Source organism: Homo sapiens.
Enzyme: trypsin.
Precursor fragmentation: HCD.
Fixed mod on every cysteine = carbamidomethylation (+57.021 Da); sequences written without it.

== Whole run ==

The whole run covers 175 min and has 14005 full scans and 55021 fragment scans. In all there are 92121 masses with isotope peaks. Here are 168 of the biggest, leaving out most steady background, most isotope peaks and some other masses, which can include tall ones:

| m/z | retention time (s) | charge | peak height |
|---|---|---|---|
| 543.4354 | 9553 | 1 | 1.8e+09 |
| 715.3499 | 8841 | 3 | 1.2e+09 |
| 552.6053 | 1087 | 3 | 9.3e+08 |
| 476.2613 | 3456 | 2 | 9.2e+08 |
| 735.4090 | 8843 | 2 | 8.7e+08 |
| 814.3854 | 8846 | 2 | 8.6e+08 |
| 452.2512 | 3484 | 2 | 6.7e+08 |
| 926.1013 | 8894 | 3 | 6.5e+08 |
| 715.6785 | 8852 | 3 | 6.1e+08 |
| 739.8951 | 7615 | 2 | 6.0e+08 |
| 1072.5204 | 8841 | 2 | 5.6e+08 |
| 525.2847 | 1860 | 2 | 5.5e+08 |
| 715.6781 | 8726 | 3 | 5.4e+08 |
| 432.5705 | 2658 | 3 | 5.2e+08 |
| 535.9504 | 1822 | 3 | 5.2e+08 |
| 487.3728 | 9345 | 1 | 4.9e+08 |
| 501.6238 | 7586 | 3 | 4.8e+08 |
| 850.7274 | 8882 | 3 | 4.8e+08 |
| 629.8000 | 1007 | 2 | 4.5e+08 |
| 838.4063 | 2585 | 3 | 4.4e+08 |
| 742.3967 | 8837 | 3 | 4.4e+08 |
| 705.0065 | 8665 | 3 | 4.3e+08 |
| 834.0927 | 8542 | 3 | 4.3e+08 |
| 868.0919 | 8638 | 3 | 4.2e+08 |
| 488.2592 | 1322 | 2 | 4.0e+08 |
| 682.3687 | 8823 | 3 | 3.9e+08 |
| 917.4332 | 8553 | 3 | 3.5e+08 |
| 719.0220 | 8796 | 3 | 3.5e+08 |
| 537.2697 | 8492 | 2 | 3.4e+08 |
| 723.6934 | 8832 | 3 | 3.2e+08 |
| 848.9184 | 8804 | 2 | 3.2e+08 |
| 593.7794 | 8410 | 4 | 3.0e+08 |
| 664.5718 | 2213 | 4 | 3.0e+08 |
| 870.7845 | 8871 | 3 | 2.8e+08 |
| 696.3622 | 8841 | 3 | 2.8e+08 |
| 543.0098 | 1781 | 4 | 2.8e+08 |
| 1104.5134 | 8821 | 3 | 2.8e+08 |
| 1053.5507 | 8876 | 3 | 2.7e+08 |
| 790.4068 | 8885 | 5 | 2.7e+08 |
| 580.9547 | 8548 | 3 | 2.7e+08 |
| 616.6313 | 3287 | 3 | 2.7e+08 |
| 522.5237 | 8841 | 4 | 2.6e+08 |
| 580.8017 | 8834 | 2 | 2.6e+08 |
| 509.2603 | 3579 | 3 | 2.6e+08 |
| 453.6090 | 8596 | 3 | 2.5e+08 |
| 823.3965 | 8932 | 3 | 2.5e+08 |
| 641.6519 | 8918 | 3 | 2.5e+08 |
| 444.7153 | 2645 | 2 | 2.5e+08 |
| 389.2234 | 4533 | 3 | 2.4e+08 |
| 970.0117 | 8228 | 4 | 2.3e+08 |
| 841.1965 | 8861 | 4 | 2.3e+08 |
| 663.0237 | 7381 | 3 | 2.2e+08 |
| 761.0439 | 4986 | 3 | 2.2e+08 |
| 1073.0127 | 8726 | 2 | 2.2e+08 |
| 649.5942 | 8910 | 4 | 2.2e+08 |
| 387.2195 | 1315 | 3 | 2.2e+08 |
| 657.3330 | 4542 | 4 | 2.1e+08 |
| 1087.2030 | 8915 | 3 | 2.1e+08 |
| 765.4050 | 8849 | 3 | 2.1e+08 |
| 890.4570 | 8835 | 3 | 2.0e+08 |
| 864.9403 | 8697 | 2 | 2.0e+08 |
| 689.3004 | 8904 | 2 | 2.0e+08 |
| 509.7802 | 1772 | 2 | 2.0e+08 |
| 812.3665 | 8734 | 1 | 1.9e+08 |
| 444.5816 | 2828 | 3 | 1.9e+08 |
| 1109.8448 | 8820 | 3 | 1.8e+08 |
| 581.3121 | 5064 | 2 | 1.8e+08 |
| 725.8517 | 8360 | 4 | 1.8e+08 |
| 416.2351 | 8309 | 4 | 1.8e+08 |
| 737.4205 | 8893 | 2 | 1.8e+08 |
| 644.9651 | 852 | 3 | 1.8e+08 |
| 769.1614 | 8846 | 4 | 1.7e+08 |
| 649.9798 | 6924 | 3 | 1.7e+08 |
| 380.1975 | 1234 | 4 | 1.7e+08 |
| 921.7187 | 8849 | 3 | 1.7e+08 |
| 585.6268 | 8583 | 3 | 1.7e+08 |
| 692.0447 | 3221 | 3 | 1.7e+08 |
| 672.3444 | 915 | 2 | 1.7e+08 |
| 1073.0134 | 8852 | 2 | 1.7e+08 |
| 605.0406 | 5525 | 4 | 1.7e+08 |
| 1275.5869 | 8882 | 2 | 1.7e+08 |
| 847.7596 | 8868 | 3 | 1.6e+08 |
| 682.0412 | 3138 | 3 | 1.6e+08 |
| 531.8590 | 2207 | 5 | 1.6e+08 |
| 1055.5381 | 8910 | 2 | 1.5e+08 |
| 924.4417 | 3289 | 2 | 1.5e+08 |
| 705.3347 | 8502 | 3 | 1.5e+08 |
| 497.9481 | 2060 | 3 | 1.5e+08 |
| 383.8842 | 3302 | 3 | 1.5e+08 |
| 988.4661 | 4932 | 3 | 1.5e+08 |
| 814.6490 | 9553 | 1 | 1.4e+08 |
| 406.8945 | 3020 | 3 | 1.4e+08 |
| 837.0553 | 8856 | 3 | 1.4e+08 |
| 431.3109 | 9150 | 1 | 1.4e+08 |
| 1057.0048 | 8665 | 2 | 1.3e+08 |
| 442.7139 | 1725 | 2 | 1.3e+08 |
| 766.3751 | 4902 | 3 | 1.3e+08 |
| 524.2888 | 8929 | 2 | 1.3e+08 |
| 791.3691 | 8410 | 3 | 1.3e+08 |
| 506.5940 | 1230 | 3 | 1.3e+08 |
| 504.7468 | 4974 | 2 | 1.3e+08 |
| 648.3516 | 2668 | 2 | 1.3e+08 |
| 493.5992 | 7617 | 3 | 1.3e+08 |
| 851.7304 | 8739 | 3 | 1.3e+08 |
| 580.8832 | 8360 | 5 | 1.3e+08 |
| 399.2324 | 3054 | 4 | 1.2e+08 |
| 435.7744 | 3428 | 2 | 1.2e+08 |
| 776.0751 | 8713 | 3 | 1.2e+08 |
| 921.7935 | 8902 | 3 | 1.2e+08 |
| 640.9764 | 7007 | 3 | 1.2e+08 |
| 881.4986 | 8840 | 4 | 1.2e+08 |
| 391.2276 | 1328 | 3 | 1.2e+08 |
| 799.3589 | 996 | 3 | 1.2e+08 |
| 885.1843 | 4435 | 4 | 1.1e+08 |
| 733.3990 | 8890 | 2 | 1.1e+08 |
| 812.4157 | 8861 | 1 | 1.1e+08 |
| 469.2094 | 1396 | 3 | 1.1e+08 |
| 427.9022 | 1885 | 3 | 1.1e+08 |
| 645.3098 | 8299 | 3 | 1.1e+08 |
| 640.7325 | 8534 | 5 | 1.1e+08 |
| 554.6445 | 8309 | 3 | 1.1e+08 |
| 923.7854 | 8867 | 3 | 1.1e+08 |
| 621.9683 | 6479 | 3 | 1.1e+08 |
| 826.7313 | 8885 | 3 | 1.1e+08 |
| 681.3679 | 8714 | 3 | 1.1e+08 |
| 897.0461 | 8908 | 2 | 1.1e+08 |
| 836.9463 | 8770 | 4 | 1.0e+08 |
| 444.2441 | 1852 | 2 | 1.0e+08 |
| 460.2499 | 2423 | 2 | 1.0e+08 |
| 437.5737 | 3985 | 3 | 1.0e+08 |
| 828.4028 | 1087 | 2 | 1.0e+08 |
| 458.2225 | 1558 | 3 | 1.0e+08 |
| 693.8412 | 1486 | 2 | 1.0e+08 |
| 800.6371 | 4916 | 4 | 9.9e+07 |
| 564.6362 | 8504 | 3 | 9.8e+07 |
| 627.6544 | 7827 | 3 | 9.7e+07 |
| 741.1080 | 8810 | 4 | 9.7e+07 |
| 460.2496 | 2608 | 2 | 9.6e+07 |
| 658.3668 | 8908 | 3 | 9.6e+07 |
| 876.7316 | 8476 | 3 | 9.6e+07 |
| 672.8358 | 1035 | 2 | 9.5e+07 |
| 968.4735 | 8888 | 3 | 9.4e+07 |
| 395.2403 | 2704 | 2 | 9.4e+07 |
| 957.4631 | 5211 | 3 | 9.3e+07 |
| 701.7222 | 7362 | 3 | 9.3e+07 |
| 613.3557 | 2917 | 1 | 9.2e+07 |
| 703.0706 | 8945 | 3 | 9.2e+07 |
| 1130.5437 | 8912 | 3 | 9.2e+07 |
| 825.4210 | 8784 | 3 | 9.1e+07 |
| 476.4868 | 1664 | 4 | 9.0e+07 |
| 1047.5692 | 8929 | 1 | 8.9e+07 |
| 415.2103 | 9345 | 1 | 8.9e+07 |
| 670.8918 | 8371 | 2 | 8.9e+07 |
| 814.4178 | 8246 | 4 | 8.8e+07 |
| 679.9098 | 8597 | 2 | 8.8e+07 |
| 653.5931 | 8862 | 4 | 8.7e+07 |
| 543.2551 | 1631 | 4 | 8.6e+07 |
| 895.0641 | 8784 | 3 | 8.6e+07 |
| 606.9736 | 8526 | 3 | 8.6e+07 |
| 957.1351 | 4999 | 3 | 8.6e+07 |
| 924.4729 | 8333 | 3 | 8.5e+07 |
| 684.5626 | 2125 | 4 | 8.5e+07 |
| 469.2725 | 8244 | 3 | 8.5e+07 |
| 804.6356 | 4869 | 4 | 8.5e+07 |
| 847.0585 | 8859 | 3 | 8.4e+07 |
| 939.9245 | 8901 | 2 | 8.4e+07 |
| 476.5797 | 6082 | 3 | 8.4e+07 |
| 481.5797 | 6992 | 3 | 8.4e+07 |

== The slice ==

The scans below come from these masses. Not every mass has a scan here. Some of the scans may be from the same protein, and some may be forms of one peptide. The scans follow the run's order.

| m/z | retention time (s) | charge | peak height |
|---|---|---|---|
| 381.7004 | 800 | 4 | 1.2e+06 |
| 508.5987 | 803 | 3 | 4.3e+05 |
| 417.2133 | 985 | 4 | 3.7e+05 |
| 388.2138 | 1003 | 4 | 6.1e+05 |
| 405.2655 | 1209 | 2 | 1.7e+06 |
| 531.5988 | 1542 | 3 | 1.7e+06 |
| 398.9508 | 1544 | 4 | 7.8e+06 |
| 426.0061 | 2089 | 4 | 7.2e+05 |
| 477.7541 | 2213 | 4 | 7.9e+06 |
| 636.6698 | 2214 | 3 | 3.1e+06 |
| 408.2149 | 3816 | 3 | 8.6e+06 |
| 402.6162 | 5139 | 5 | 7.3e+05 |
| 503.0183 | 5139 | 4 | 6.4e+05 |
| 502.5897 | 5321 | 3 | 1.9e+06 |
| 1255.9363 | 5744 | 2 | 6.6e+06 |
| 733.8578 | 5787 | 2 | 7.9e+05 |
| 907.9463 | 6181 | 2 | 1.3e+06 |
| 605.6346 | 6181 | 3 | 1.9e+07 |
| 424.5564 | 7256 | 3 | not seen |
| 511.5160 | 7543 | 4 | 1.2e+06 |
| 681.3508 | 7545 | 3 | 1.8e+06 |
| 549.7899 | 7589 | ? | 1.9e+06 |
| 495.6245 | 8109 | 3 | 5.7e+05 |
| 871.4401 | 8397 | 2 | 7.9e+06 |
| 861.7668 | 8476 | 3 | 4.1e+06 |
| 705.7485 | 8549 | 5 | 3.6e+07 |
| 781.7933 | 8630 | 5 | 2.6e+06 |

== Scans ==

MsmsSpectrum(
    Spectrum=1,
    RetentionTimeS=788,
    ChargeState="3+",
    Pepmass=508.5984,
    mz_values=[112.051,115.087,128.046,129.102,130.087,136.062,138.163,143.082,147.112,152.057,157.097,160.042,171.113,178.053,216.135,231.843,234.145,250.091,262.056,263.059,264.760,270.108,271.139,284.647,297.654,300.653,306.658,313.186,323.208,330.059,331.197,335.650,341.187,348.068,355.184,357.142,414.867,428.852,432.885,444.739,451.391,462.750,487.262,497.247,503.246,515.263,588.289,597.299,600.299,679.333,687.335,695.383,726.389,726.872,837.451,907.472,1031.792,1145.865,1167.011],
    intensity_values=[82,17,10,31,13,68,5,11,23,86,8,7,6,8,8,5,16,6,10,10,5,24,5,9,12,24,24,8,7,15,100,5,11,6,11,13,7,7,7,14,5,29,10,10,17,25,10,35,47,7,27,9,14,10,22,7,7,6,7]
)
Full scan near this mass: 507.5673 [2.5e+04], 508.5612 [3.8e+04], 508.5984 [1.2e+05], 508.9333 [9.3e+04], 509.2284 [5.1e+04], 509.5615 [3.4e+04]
Interpreted peaks: 147.112 (y1); 234.145 (y2); 331.197 (y3); 503.246 (y5); 600.299 (y6); 300.653 (y6++); 687.335 (y7); 726.872 (y14++); 143.082 (b2); 515.263 (b5); 306.658 (b6++); 355.184 (b7++); 837.451 (b8); 462.750 (b9++); 597.299 (b12++); 129.102 (y1-H2O); 130.087 (y1-NH3); 216.135 (y2-H2O); 313.186 (y3-H2O); 157.097 (y3-H2O++); 335.650 (y7-NH3++); 497.247 (b5-H2O); 297.654 (b6-H2O++); 907.472 (b9-NH3); 588.289 (b12-H2O++); 115.087 (a2); 487.262 (a5); 270.108 (PGD internal); 323.208 (PPK internal); 357.142 (SPGD internal)
Matches:
1. AAN[Deamidated]RTPPKSPGDPSK 95%

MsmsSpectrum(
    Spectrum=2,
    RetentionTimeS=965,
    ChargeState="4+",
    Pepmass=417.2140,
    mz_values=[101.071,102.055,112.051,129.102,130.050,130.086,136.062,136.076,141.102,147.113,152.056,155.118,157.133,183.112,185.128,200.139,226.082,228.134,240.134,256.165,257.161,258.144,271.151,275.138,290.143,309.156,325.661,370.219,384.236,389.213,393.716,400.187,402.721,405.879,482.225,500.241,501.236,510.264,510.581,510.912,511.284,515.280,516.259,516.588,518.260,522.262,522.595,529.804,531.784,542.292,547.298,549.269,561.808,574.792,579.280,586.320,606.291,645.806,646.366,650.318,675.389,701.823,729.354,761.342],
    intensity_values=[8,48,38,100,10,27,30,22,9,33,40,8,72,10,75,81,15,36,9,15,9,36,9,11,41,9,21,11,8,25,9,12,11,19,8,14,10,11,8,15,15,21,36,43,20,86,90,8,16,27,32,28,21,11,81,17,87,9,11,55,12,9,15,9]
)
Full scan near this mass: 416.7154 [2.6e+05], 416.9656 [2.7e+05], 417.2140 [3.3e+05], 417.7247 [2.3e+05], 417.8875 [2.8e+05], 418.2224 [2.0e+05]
Interpreted peaks: 147.113 (y1); 389.213 (y3); 518.260 (y4); 761.342 (y6); 522.262 (y12+++); 370.219 (b3); 646.366 (b5); 129.102 (y1-H2O); 130.086 (y1-NH3); 257.161 (y2-H2O); 258.144 (y2-NH3); 500.241 (y4-H2O); 101.071 (Imm-Q); 102.055 (Imm-E); 136.076 (Imm-Y); 522.595 (y12+++ iso1)
Matches:
1. VNRLYKENEENQK as its M+2 isotope 80%
2. VNRLYKEN[Deamidated]EENQK as its M+1 isotope 5%
Deamidation and a 13C precursor both add about 1 Da.

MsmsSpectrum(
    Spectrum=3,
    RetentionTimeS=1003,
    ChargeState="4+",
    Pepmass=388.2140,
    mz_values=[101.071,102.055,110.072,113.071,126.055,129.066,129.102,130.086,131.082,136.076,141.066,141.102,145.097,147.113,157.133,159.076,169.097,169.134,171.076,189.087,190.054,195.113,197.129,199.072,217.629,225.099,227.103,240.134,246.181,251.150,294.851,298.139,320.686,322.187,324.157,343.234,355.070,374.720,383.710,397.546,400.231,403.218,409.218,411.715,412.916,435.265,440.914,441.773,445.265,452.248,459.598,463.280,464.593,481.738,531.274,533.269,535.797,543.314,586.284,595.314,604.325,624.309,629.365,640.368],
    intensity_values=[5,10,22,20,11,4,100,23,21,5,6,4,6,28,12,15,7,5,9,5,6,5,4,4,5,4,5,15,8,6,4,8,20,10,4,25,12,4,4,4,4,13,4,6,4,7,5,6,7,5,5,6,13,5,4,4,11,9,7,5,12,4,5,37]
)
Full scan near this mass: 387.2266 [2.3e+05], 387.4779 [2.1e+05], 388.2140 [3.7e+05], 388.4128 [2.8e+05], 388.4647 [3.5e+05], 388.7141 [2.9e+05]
Interpreted peaks: 147.113 (y1); 246.181 (y2); 343.234 (y3); 543.314 (y5); 640.368 (y6); 320.686 (y6++); 535.797 (y10++); 604.325 (y11++); 403.218 (y11+++); 440.914 (y12+++); 464.593 (y13+++); 159.076 (b2); 129.102 (y1-H2O); 130.086 (y1-NH3); 595.314 (y11-H2O++); 141.066 (b2-H2O); 531.274 (b11-NH3++); 131.082 (a2); 383.710 (parent-H2O++++); 141.102 (PA-CO internal); 169.097 (PA internal); 169.134 (PV-CO internal); 197.129 (PV internal); 225.099 (HS internal); 227.103 (EP internal); 251.150 (LH internal); 298.139 (PAE internal); 322.187 (ALH internal); 409.218 (ALHS internal); 101.071 (Imm-Q); 102.055 (Imm-E); 110.072 (Imm-H)
Matches:
1. GTALHSSQKPAEPVK 99%

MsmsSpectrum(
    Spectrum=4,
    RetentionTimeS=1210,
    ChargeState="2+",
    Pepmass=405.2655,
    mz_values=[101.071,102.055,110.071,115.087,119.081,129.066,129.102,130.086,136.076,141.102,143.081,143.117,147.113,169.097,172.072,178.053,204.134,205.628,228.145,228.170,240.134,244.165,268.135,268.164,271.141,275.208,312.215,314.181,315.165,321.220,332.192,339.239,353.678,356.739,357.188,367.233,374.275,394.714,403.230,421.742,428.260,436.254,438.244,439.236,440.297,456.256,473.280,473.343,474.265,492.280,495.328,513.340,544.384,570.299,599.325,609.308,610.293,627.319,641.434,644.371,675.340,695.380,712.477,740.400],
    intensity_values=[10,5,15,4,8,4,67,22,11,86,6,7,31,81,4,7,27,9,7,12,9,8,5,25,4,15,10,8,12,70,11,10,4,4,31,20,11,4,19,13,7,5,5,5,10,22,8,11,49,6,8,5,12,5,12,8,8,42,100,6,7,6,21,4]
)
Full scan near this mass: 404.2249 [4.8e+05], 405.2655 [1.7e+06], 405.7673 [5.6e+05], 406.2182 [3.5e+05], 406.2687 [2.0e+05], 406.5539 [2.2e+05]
Interpreted peaks: 147.113 (y1); 275.208 (y2); 374.275 (y3); 473.343 (y4); 544.384 (y5); 641.434 (y6); 321.220 (y6++); 712.477 (y7); 356.739 (y7++); 169.097 (b2); 436.254 (b5); 129.102 (y1-H2O); 130.086 (y1-NH3); 141.102 (a2); 228.170 (VK internal); 240.134 (APA internal); 268.164 (PAV internal); 367.233 (PAVV internal); 495.328 (PAVVK internal)
Matches:
1. PAPAVVKK 99%

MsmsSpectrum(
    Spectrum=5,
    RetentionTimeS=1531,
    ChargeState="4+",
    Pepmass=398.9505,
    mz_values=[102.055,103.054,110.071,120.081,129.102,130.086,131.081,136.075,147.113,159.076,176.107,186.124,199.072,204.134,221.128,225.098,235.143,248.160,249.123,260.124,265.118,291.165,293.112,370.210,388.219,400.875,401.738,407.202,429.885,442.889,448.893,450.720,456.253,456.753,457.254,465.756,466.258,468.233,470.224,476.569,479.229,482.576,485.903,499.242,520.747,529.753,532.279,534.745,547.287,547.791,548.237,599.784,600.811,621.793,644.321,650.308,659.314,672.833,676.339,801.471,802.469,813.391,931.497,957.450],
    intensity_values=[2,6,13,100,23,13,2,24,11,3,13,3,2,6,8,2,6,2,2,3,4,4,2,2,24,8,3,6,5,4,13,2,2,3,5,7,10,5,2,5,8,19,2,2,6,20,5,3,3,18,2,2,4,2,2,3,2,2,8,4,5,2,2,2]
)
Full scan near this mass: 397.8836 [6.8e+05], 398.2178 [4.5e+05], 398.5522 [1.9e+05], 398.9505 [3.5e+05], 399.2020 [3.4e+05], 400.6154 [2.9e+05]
Interpreted peaks: 147.113 (y1); 204.134 (y2); 291.165 (y3); 388.219 (y4); 650.308 (y6); 468.233 (y8++); 532.279 (y9++); 600.811 (y10++); 400.875 (y10+++); 644.321 (y11++); 429.885 (y11+++); 672.833 (y12++); 448.893 (y12+++); 482.576 (y13+++); 249.123 (b2); 129.102 (y1-H2O); 130.086 (y1-NH3); 186.124 (y2-H2O); 370.210 (y4-H2O); 221.128 (a2); 131.081 (TG-CO internal); 159.076 (TG internal); 225.098 (SH internal); 102.055 (Imm-E); 110.071 (Imm-H); 120.081 (Imm-F)
Matches:
1. FTGSHKERFDPSGK 99%

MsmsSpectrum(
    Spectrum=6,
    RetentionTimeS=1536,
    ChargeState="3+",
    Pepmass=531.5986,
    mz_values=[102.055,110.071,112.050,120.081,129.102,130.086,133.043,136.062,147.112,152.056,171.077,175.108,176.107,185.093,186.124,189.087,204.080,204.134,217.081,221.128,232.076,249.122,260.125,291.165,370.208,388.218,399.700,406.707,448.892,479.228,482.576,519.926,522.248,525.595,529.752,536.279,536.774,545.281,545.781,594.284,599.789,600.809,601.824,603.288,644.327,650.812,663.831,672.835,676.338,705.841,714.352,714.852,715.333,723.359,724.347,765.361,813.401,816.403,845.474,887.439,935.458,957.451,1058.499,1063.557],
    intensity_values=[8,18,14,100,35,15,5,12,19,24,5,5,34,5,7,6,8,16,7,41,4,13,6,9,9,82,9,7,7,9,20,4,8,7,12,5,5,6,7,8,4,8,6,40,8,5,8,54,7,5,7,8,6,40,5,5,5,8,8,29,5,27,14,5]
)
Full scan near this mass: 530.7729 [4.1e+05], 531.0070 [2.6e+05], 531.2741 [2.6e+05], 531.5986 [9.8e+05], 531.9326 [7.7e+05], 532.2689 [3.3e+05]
Same neutral mass as scan 5, at another charge and at about the same time. Recurring here: scan 5's y2, y3, y4, y10++, y11++, y12++, y12+++ and y13+++.
Interpreted peaks: 147.112 (y1); 204.134 (y2); 291.165 (y3); 388.218 (y4); 935.458 (y8); 1063.557 (y9); 600.809 (y10++); 644.327 (y11++); 672.835 (y12++); 448.892 (y12+++); 723.359 (y13++); 482.576 (y13+++); 249.122 (b2); 603.288 (b10++); 129.102 (y1-H2O); 130.086 (y1-NH3); 186.124 (y2-H2O); 370.208 (y4-H2O); 663.831 (y12-H2O++); 714.352 (y13-H2O++); 714.852 (y13-NH3++); 536.774 (b9-H2O++); 594.284 (b10-H2O++); 715.333 (b13-NH3++); 221.128 (a2); 525.595 (parent-H2O+++); 185.093 (PS internal); 102.055 (Imm-E); 110.071 (Imm-H); 120.081 (Imm-F)
Matches:
1. FTGSHKERFDPSGK 99%

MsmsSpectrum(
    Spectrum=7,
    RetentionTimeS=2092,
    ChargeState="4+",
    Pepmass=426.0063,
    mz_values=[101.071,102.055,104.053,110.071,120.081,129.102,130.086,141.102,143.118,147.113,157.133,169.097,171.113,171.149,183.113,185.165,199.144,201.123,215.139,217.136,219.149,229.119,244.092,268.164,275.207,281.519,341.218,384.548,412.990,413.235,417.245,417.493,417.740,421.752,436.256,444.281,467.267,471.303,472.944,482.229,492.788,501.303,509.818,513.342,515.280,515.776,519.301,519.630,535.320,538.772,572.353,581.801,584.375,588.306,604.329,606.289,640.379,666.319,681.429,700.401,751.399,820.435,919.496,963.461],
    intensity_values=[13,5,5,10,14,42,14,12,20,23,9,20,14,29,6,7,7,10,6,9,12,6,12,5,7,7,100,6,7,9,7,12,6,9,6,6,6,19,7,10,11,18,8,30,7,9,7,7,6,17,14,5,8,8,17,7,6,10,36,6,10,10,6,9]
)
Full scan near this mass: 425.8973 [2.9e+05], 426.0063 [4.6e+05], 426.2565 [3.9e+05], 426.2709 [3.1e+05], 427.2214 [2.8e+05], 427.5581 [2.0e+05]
Interpreted peaks: 147.113 (y1); 471.303 (y4); 572.353 (y5); 640.379 (y11++); 472.944 (y12+++); 444.281 (b8++); 501.303 (b9++); 129.102 (y1-H2O); 130.086 (y1-NH3); 169.097 (b2-NH3); 268.164 (b3-NH3); 492.788 (b9-NH3++); 421.752 (parent-NH3++++); 101.071 (Imm-Q); 110.071 (Imm-H)
Matches:
1. KGVHLRPVNQTARPK 99%

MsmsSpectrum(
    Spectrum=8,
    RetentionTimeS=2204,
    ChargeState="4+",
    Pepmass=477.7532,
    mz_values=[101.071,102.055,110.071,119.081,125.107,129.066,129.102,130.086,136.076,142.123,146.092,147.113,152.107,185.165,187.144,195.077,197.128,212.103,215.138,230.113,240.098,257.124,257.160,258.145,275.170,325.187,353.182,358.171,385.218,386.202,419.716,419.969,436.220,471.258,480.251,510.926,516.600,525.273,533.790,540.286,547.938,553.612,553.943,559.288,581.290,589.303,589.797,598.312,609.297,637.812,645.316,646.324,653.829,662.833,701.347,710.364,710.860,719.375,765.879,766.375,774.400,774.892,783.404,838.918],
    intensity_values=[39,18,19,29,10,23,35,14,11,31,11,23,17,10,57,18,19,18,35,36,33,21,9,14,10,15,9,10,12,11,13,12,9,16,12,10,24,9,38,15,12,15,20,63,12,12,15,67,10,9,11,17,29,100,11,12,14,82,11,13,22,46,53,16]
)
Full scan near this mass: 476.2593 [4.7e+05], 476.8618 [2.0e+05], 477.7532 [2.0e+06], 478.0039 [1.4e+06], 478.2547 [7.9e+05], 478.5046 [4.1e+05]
Interpreted peaks: 147.113 (y1); 275.170 (y2); 540.286 (y4); 533.790 (y8++); 598.312 (y9++); 662.833 (y10++); 719.375 (y11++); 783.404 (y12++); 215.138 (b2); 471.258 (b4); 129.102 (y1-H2O); 130.086 (y1-NH3); 257.160 (y2-H2O); 258.145 (y2-NH3); 385.218 (y3-H2O); 386.202 (y3-NH3); 525.273 (y8-NH3++); 589.303 (y9-H2O++); 589.797 (y9-NH3++); 653.829 (y10-H2O++); 710.364 (y11-H2O++); 710.860 (y11-NH3++); 774.400 (y12-H2O++); 774.892 (y12-NH3++); 838.918 (y13-NH3++); 197.128 (b2-H2O); 325.187 (b3-H2O); 187.144 (a2); 212.103 (TQ-H2O internal); 230.113 (TQ internal); 257.124 (QQ internal); 358.171 (TQQ internal); 101.071 (Imm-Q); 102.055 (Imm-E); 110.071 (Imm-H)
Matches:
1. LTQQLEEERIQHQQK 99%

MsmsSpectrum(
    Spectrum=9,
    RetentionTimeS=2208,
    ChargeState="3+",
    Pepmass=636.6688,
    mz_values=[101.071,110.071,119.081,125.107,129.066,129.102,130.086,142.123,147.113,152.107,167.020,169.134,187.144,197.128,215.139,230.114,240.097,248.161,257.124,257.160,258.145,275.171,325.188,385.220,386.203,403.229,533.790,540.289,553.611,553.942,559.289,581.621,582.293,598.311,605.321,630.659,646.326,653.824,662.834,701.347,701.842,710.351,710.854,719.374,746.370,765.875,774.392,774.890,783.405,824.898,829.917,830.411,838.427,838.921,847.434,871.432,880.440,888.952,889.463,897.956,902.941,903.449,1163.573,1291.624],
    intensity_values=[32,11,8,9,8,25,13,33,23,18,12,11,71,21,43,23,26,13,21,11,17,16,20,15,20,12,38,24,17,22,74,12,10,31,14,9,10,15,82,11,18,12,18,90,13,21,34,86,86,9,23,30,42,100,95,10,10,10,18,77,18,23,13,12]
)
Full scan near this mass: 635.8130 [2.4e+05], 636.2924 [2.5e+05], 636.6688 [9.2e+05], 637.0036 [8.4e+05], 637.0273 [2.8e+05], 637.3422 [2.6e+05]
The same neutral mass as scan 8, in a different charge state and at about the same time. Shared peaks include that scan's y1, y2, y4, y8++, y9++, y10++, y11++ and y12++.
Interpreted peaks: 147.113 (y1); 275.171 (y2); 403.229 (y3); 540.289 (y4); 533.790 (y8++); 598.311 (y9++); 662.834 (y10++); 719.374 (y11++); 783.405 (y12++); 847.434 (y13++); 897.956 (y14++); 215.139 (b2); 129.102 (y1-H2O); 130.086 (y1-NH3); 257.160 (y2-H2O); 258.145 (y2-NH3); 385.220 (y3-H2O); 386.203 (y3-NH3); 653.824 (y10-H2O++); 774.890 (y12-NH3++); 838.427 (y13-H2O++); 838.921 (y13-NH3++); 888.952 (y14-H2O++); 197.128 (b2-H2O); 325.188 (b3-H2O); 187.144 (a2); 630.659 (parent-H2O+++); 230.114 (TQ internal); 257.124 (QQ internal); 101.071 (Imm-Q); 110.071 (Imm-H)
Matches:
1. LTQQLEEERIQHQQK 99%

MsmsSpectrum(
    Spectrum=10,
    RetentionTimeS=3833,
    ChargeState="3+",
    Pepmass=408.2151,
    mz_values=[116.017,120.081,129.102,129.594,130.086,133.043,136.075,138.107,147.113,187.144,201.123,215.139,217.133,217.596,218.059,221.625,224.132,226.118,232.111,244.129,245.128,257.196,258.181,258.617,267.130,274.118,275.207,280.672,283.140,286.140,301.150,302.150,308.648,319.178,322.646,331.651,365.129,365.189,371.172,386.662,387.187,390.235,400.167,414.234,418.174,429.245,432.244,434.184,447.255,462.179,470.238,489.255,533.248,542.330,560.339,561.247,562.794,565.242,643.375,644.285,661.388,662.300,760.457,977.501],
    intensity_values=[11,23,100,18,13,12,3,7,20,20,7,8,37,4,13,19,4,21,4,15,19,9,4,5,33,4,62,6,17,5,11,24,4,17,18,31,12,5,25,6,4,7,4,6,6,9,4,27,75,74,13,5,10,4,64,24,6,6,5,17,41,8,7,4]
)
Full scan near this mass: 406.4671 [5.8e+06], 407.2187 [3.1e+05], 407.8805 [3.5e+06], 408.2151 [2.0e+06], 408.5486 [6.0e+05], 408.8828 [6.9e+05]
Interpreted peaks: 147.113 (y1); 275.207 (y2); 138.107 (y2++); 390.235 (y3); 447.255 (y4); 224.132 (y4++); 560.339 (y5); 280.672 (y5++); 661.388 (y6); 760.457 (y7); 977.501 (y9); 489.255 (y9++); 562.794 (y10++); 245.128 (b2); 302.150 (b3); 462.179 (b4); 561.247 (b5); 662.300 (b6); 129.102 (y1-H2O); 130.086 (y1-NH3); 257.196 (y2-H2O); 258.181 (y2-NH3); 129.594 (y2-NH3++); 429.245 (y4-H2O); 542.330 (y5-H2O); 643.375 (y6-H2O); 644.285 (b6-H2O); 217.133 (a2); 434.184 (a4); 187.144 (TL-CO internal); 201.123 (VT internal); 215.139 (TL internal); 218.059 (GC internal); 244.129 (DK internal); 286.140 (LGD internal); 301.150 (GDK internal); 365.129 (FGC internal); 387.187 (TLGD internal); 414.234 (LGDK internal); 418.174 (GCVT internal); 120.081 (Imm-F); 133.043 (Imm-C(cam))
Matches:
1. PFGCVTLGDKK as its M+1 isotope 90%

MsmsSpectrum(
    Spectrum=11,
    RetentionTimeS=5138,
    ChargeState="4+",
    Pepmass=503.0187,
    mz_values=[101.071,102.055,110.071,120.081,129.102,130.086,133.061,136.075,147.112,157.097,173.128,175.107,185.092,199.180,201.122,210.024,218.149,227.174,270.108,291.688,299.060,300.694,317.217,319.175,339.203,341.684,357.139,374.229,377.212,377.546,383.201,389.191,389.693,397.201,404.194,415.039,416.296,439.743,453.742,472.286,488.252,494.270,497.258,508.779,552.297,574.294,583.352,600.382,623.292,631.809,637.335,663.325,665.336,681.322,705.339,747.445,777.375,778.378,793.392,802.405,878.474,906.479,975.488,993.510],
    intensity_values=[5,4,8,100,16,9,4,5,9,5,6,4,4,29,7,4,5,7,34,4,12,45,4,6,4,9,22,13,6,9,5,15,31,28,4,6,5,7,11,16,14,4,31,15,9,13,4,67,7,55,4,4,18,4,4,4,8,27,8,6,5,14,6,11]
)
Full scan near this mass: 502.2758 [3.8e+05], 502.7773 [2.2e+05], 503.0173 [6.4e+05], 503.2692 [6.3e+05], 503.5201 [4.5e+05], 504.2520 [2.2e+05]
Interpreted peaks: 147.112 (y1); 416.296 (y3); 600.382 (y5); 300.694 (y5++); 747.445 (y6); 374.229 (y6++); 508.779 (y9++); 552.297 (y10++); 665.336 (b5); 793.392 (b6); 397.201 (b6++); 906.479 (b7); 453.742 (b7++); 993.510 (b8); 497.258 (b8++); 574.294 (b10++); 383.201 (b10+++); 631.809 (b11++); 705.339 (b12++); 129.102 (y1-H2O); 130.086 (y1-NH3); 583.352 (y5-NH3); 291.688 (y5-H2O++); 488.252 (b8-H2O++); 623.292 (b11-NH3++); 157.097 (SP-CO internal); 173.128 (IS-CO internal); 185.092 (SP internal); 201.122 (IS internal); 270.108 (PGD internal); 357.139 (SPGD internal); 101.071 (Imm-Q); 102.055 (Imm-E); 110.071 (Imm-H); 120.081 (Imm-F)
Matches:
1. IEREHQISPGDFPSLRK 99%

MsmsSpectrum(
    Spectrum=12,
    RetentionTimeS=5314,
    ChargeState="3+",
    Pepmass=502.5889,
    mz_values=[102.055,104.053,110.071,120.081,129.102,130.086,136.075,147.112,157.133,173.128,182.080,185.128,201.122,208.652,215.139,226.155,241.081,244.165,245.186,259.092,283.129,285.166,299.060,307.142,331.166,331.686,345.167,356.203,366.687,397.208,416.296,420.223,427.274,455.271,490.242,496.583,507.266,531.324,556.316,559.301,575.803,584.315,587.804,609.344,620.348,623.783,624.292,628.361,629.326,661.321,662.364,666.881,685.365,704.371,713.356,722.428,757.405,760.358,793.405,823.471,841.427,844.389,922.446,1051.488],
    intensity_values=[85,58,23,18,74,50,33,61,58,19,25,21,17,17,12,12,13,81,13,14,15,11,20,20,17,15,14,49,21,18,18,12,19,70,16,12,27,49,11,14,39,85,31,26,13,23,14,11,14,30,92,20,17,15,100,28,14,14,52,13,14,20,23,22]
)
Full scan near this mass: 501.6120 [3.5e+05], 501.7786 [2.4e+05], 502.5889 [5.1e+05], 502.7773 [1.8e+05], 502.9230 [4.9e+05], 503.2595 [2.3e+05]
Interpreted peaks: 147.112 (y1); 416.296 (y3); 208.652 (y3++); 531.324 (y4); 662.364 (y5); 331.686 (y5++); 793.405 (y6); 397.208 (y6++); 922.446 (y7); 1051.488 (y8); 285.166 (b2); 356.203 (b3); 455.271 (b4); 584.315 (b5); 713.356 (b6); 844.389 (b7); 623.783 (b10++); 129.102 (y1-H2O); 130.086 (y1-NH3); 427.274 (a4); 556.316 (a5); 685.365 (a6); 496.583 (parent-H2O+++); 241.081 (EE-H2O internal); 259.092 (EE internal); 102.055 (Imm-E); 104.053 (Imm-M)
Matches:
1. RQAVEEMMDRIK 99%

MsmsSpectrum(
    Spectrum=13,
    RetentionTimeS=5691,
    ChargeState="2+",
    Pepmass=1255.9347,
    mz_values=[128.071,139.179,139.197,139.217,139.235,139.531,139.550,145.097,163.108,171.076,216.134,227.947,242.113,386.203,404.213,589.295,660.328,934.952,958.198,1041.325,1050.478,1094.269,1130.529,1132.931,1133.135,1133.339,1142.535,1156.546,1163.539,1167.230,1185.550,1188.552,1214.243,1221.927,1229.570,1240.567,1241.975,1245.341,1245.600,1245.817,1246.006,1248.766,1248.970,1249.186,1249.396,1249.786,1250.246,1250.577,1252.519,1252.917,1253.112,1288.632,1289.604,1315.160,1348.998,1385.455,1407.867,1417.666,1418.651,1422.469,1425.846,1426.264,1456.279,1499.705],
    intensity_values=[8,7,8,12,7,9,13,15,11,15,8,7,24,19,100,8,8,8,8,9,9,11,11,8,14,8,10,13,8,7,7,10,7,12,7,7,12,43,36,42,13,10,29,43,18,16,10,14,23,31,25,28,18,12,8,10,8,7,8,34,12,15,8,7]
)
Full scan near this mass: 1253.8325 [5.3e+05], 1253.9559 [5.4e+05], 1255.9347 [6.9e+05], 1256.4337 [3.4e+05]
Interpreted peaks: none made
Matches: no peptide assigned

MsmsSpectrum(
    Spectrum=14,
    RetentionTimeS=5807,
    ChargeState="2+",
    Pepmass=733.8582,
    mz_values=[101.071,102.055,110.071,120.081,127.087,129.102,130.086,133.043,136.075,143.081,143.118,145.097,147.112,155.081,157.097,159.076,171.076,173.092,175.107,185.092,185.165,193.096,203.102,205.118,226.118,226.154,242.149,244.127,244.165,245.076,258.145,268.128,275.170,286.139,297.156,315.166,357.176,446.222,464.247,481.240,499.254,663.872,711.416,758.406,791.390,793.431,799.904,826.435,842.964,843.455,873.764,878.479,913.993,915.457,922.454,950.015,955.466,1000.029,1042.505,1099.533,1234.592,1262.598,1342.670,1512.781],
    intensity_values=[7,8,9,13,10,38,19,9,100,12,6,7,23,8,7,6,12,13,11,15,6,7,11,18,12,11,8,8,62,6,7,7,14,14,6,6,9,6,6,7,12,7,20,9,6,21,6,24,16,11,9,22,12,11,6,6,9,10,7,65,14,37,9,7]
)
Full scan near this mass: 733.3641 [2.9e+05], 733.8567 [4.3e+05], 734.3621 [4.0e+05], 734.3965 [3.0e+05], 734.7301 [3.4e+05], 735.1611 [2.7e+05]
Interpreted peaks: 205.118 (y2); 499.254 (b5); 711.416 (b7); 826.435 (b8); 955.466 (b9); 1042.505 (b10); 1099.533 (b11); 1262.598 (b12); 481.240 (b5-H2O); 101.071 (a2); 1234.592 (a12); 102.055 (Imm-E); 136.075 (Imm-Y)
Matches:
1. AGRVDLVDESGYVS 99%

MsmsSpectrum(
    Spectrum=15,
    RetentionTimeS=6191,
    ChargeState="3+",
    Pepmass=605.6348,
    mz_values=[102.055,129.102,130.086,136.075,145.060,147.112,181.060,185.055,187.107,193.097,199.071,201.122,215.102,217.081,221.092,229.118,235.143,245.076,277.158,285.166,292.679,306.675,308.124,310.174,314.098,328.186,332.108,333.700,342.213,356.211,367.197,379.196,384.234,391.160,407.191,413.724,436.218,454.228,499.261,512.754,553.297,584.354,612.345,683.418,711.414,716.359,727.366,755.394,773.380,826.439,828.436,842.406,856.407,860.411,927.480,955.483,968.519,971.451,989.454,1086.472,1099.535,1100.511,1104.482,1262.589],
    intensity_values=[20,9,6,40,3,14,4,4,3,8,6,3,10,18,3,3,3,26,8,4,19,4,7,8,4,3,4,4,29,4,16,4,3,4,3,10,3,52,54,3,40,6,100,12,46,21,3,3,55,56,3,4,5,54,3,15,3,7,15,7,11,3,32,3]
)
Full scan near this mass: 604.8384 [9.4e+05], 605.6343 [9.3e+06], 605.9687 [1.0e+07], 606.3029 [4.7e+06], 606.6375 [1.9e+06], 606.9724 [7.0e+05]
Compared with scan 14, the neutral mass is about 348.18 Da heavier. The peaks in common include scan 14's b5, b7, b8, b9, b11 and b12. Shifted by that mass: scan 14's y2 to 553.297 (y5 here).
Interpreted peaks: 147.112 (y1); 310.174 (y2); 367.197 (y3); 454.228 (y4); 553.297 (y5); 716.359 (y6); 773.380 (y7); 860.411 (y8); 989.454 (y9); 1104.482 (y10); 285.166 (b3); 384.234 (b4); 499.261 (b5); 612.345 (b6); 306.675 (b6++); 711.414 (b7); 356.211 (b7++); 826.439 (b8); 413.724 (b8++); 955.483 (b9); 1099.535 (b11); 1262.589 (b12); 129.102 (y1-H2O); 130.086 (y1-NH3); 436.218 (y4-H2O); 842.406 (y8-H2O); 971.451 (y9-H2O); 1086.472 (y10-H2O); 512.754 (b10-H2O++); 584.354 (a6); 683.418 (a7); 145.060 (SG internal); 187.107 (VS internal); 193.097 (GY-CO internal); 199.071 (ES-H2O internal); 201.122 (DL-CO internal); 215.102 (VD internal); 217.081 (ES internal); 221.092 (GY internal); 229.118 (DL internal); 245.076 (DE internal); 308.124 (SGY internal); 314.098 (DES-H2O internal); 328.186 (VDL internal); 332.108 (DES internal); 407.191 (SGYV internal); 102.055 (Imm-E); 136.075 (Imm-Y)
Matches:
1. AGRVDLVDESGYVSGYK 99%

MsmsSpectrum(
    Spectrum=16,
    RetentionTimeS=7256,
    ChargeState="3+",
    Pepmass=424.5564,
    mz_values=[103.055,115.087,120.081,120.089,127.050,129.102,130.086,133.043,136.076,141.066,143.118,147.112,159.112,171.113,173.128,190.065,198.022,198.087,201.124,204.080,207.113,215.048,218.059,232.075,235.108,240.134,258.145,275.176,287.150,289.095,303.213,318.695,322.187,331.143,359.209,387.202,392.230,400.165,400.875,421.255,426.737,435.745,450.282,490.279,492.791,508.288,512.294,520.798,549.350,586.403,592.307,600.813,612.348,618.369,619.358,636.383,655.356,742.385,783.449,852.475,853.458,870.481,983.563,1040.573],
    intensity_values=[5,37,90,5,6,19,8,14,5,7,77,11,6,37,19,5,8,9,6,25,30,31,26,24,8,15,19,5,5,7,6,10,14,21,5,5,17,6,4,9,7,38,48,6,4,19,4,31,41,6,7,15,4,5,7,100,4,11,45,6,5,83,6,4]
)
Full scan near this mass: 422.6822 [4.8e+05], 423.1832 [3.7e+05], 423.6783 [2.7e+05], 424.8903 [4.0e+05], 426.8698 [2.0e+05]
Interpreted peaks: 147.112 (y1); 303.213 (y2); 450.282 (y3); 549.350 (y4); 275.176 (y4++); 636.383 (y5); 318.695 (y5++); 783.449 (y6); 392.230 (y6++); 870.481 (y7); 435.745 (y7++); 983.563 (y8); 520.798 (y9++); 600.813 (y10++); 400.875 (y10+++); 232.075 (b2); 289.095 (b3); 129.102 (y1-H2O); 130.086 (y1-NH3); 618.369 (y5-H2O); 619.358 (y5-NH3); 852.475 (y7-H2O); 853.458 (y7-NH3); 426.737 (y7-H2O++); 204.080 (a2); 143.118 (GL-CO internal); 171.113 (GL internal); 173.128 (LS-CO internal); 190.065 (CG-CO internal); 201.124 (LS internal); 207.113 (SF-CO internal); 218.059 (CG internal); 235.108 (SF internal); 240.134 (GLS-H2O internal); 258.145 (GLS internal); 331.143 (CGL internal); 490.279 (SVFR internal); 120.081 (Imm-F); 133.043 (Imm-C(cam))
Matches:
1. ACGLSFSVFRK 99%

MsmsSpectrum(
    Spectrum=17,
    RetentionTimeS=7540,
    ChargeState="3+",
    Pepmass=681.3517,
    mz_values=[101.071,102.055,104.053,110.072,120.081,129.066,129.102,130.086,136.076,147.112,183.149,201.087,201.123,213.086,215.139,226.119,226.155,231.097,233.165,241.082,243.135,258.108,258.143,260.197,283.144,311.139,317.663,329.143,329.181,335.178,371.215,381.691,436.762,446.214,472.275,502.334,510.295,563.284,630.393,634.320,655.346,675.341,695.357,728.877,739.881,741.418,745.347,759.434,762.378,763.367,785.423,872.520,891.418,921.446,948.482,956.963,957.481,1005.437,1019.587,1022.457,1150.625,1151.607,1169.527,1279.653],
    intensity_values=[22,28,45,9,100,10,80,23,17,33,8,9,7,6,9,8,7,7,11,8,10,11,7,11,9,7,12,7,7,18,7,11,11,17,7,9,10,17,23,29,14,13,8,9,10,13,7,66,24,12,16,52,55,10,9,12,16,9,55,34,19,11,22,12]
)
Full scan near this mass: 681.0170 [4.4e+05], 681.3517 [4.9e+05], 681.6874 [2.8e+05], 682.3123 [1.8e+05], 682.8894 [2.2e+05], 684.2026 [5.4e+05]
Interpreted peaks: 147.112 (y1); 260.197 (y2); 502.334 (y4); 630.393 (y5); 759.434 (y6); 872.520 (y7); 436.762 (y7++); 1019.587 (y8); 510.295 (y8++); 1150.625 (y9); 739.881 (y12++); 329.181 (b3); 563.284 (b5); 634.320 (b6); 317.663 (b6++); 762.378 (b7); 381.691 (b7++); 891.418 (b8); 446.214 (b8++); 1022.457 (b9); 1169.527 (b10); 129.102 (y1-H2O); 130.086 (y1-NH3); 741.418 (y6-H2O); 371.215 (y6-H2O++); 695.357 (y11-H2O++); 745.347 (b7-NH3); 1005.437 (b9-NH3); 675.341 (parent-NH3+++); 201.087 (AE internal); 215.139 (IE-CO internal); 243.135 (IE internal); 258.108 (QE internal); 329.143 (AQE internal); 101.071 (Imm-Q); 102.055 (Imm-E); 104.053 (Imm-M); 120.081 (Imm-F)
Matches:
1. KAESFAQEMFIEQNKLK as its M+1 isotope 99%

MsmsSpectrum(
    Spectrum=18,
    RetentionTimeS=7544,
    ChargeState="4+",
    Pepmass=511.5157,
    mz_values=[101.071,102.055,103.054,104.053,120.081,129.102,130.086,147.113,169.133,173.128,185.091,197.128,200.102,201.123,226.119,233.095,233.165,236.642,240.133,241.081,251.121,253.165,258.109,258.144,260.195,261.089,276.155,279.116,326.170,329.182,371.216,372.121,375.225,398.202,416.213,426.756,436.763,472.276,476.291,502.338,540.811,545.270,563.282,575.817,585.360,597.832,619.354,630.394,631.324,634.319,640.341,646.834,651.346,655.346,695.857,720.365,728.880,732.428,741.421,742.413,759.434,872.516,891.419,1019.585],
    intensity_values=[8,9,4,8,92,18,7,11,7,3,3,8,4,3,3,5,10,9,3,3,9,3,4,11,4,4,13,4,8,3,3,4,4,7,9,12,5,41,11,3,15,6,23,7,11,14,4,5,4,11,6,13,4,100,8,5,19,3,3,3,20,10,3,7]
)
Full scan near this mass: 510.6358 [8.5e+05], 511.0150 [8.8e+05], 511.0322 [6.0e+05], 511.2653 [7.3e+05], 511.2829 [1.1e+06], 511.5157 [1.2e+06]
Interpreted peaks: 147.113 (y1); 260.195 (y2); 502.338 (y4); 630.394 (y5); 759.434 (y6); 872.516 (y7); 436.763 (y7++); 1019.585 (y8); 575.817 (y9++); 640.341 (y10++); 329.182 (b3); 416.213 (b4); 563.282 (b5); 634.319 (b6); 891.419 (b8); 129.102 (y1-H2O); 130.086 (y1-NH3); 741.421 (y6-H2O); 742.413 (y6-NH3); 371.216 (y6-H2O++); 695.857 (y11-NH3++); 398.202 (b4-H2O); 545.270 (b5-H2O); 101.071 (Imm-Q); 102.055 (Imm-E); 104.053 (Imm-M); 120.081 (Imm-F)
Matches:
1. KAESFAQEMFIEQNKLK as its M+2 isotope 98%

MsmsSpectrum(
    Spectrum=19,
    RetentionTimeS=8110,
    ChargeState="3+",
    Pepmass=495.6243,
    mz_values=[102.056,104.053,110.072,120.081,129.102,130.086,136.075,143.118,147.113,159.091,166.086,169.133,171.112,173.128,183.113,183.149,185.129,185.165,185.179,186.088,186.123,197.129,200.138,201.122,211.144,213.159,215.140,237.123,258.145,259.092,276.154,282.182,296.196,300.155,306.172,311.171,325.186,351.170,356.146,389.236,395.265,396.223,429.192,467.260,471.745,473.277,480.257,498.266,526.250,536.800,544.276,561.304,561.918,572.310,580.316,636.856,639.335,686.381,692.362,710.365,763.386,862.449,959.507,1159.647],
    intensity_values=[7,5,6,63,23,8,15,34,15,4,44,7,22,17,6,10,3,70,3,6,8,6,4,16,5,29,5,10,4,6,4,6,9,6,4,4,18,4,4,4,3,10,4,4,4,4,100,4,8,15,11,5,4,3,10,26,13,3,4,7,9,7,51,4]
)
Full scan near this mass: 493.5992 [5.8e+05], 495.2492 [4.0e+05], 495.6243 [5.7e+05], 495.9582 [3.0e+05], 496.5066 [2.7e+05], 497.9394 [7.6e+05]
Interpreted peaks: 147.113 (y1); 763.386 (y6); 862.449 (y7); 959.507 (y8); 480.257 (y8++); 536.800 (y9++); 580.316 (y10++); 636.856 (y11++); 213.159 (b2); 129.102 (y1-H2O); 130.086 (y1-NH3); 471.745 (y8-NH3++); 395.265 (b4-H2O); 185.165 (a2); 169.133 (PV-CO internal); 173.128 (LS-CO internal); 183.113 (LS-H2O internal); 183.149 (LP-CO internal); 197.129 (PV internal); 201.122 (LS internal); 211.144 (LP internal); 311.171 (PVN internal)
Matches:
1. LVLSLPVNVRCSK 99%

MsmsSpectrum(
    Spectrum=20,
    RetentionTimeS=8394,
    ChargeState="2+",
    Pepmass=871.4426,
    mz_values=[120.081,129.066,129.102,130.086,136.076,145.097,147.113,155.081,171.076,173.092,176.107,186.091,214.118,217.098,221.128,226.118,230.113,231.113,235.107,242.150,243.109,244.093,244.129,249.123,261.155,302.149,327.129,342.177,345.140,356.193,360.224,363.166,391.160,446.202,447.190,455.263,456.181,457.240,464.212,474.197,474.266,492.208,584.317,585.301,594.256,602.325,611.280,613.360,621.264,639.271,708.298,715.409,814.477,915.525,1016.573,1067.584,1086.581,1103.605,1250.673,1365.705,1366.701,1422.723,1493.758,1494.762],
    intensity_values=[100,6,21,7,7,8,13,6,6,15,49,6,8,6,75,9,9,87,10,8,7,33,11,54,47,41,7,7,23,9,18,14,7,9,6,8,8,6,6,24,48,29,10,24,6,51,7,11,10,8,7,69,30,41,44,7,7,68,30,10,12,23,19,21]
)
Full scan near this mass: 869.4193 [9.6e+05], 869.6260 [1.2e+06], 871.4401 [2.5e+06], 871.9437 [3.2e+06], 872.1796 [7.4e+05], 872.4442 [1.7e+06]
Interpreted peaks: 147.113 (y1); 261.155 (y2); 360.224 (y3); 474.266 (y4); 602.325 (y5); 715.409 (y6); 814.477 (y7); 915.525 (y8); 1016.573 (y9); 1103.605 (y10); 1250.673 (y11); 1365.705 (y12); 1422.723 (y13); 1493.758 (y14); 249.123 (b2); 492.208 (b5); 639.271 (b6); 129.102 (y1-H2O); 130.086 (y1-NH3); 244.129 (y2-NH3); 457.240 (y4-NH3); 585.301 (y5-NH3); 1086.581 (y10-NH3); 231.113 (b2-H2O); 302.149 (b3-H2O); 474.197 (b5-H2O); 621.264 (b6-H2O); 708.298 (b7-H2O); 221.128 (a2); 464.212 (a5); 611.280 (a6); 129.066 (AG internal); 145.097 (TA-CO internal); 155.081 (TA-H2O internal); 173.092 (TA internal); 214.118 (NV internal); 217.098 (FS-H2O internal); 230.113 (TAG internal); 235.107 (FS internal); 242.150 (IQ internal); 243.109 (QN internal); 244.093 (AGD internal); 342.177 (QNV internal); 345.140 (TAGD internal); 356.193 (IQN internal); 391.160 (AGDF internal); 455.263 (VIQN internal); 120.081 (Imm-F); 1366.701 (y12 iso1); 1494.762 (y14 iso1)
Matches:
1. FTAGDFSTTVIQNVNK 99%

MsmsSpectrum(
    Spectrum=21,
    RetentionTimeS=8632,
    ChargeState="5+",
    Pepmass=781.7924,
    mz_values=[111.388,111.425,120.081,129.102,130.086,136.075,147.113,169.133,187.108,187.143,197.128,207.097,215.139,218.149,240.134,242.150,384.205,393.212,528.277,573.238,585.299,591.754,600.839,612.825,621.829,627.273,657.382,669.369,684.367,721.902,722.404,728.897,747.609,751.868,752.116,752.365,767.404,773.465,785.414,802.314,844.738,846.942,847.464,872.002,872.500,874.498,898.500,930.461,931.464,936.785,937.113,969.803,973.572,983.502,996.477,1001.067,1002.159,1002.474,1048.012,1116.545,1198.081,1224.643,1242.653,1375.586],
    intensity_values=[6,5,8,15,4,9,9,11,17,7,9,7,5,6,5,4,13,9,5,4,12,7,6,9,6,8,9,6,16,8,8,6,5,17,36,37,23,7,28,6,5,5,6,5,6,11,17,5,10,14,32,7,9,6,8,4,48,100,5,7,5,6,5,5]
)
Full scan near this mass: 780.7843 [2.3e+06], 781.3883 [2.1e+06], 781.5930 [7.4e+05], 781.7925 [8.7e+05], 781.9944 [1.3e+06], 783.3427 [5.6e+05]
Interpreted peaks: 147.113 (y1); 218.149 (y2); 600.839 (y12++); 657.382 (y13++); 721.902 (y14++); 846.942 (y16++); 983.502 (y19++); 1116.545 (y21++); 1198.081 (y22++); 844.738 (y23+++); 936.785 (y25+++); 969.803 (y26+++); 1002.159 (y27+++); 528.277 (b5); 585.299 (b6); 684.367 (b7); 785.414 (b8); 393.212 (b8++); 898.500 (b9); 1048.012 (b19++); 129.102 (y1-H2O); 130.086 (y1-NH3); 767.404 (b8-H2O); 384.205 (b8-H2O++); 242.150 (GLA internal); 120.081 (Imm-F); 136.075 (Imm-Y); 722.404 (y14++ iso1); 937.113 (y25+++ iso1)
Matches:
1. KDNVAGVTLPVFEHYHEGTDSYELTGLARGGEQLAK as its M+3 isotope 99%

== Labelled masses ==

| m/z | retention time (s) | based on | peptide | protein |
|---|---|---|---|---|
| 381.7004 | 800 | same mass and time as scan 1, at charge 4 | AAN[Deamidated]RTPPKSPGDPSK | TPPP |
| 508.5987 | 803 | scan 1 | AAN[Deamidated]RTPPKSPGDPSK | TPPP |
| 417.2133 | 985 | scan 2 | VNRLYKENEENQK as its M+2 isotope (uncertain) | RNF34 |
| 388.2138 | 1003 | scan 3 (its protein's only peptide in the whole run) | GTALHSSQKPAEPVK | STK25 (rests on one peptide) |
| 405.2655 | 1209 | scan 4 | PAPAVVKK | RPL7A |
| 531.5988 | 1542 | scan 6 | FTGSHKERFDPSGK | TPPP |
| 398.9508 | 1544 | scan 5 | FTGSHKERFDPSGK | TPPP |
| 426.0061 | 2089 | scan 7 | KGVHLRPVNQTARPK | SHTN1 |
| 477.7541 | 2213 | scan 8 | LTQQLEEERIQHQQK | SHTN1 |
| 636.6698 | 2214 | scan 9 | LTQQLEEERIQHQQK | SHTN1 |
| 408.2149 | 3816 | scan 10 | PFGCVTLGDKK as its M+1 isotope | CAMKV |
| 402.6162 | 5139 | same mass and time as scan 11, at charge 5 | IEREHQISPGDFPSLRK | EHD1 |
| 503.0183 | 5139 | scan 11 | IEREHQISPGDFPSLRK | EHD1 |
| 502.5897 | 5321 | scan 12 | RQAVEEMMDRIK | SHTN1 |
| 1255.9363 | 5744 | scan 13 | unlabelled | - |
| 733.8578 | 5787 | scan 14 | AGRVDLVDESGYVS | TPPP |
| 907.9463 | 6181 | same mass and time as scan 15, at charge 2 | AGRVDLVDESGYVSGYK | TPPP |
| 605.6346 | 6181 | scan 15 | AGRVDLVDESGYVSGYK | TPPP |
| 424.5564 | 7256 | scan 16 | ACGLSFSVFRK | RNF34 |
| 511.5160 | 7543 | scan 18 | KAESFAQEMFIEQNKLK as its M+2 isotope | SHTN1 |
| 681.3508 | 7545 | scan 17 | KAESFAQEMFIEQNKLK as its M+1 isotope | SHTN1 |
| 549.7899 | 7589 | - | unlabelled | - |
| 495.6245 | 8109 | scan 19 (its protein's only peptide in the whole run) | LVLSLPVNVRCSK | MOXD1 (rests on one peptide) |
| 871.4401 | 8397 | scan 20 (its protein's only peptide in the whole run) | FTAGDFSTTVIQNVNK | ATP6V1D (rests on one peptide) |
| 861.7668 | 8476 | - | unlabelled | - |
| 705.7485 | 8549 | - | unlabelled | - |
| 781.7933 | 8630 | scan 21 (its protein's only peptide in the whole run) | KDNVAGVTLPVFEHYHEGTDSYELTGLARGGEQLAK as its M+3 isotope | ATP6V1D (rests on one peptide) |

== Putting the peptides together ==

- Scans 1, 5, 6, 14 and 15: 4 peptides of Tubulin polymerization-promoting protein (TPPP, O94811). These scans cover residues 10-24, 172-185 and 190-206 of its 219 residues.
- Scans 2 and 16: 2 peptides of E3 ubiquitin-protein ligase RNF34 (RNF34, Q969K3). These scans cover residues 64-74 and 296-308 of its 372 residues.
- Scans 7, 8, 9, 12, 17 and 18: 4 peptides of Shootin-1 (SHTN1, A0MZ66). These scans cover residues 230-246, 272-286 and 407-433 of its 631 residues.
- Scans 20 and 21: 2 peptides of V-type proton ATPase subunit D (ATP6V1D, Q9Y5K8). These scans cover residues 74-89 and 98-133 of its 247 residues.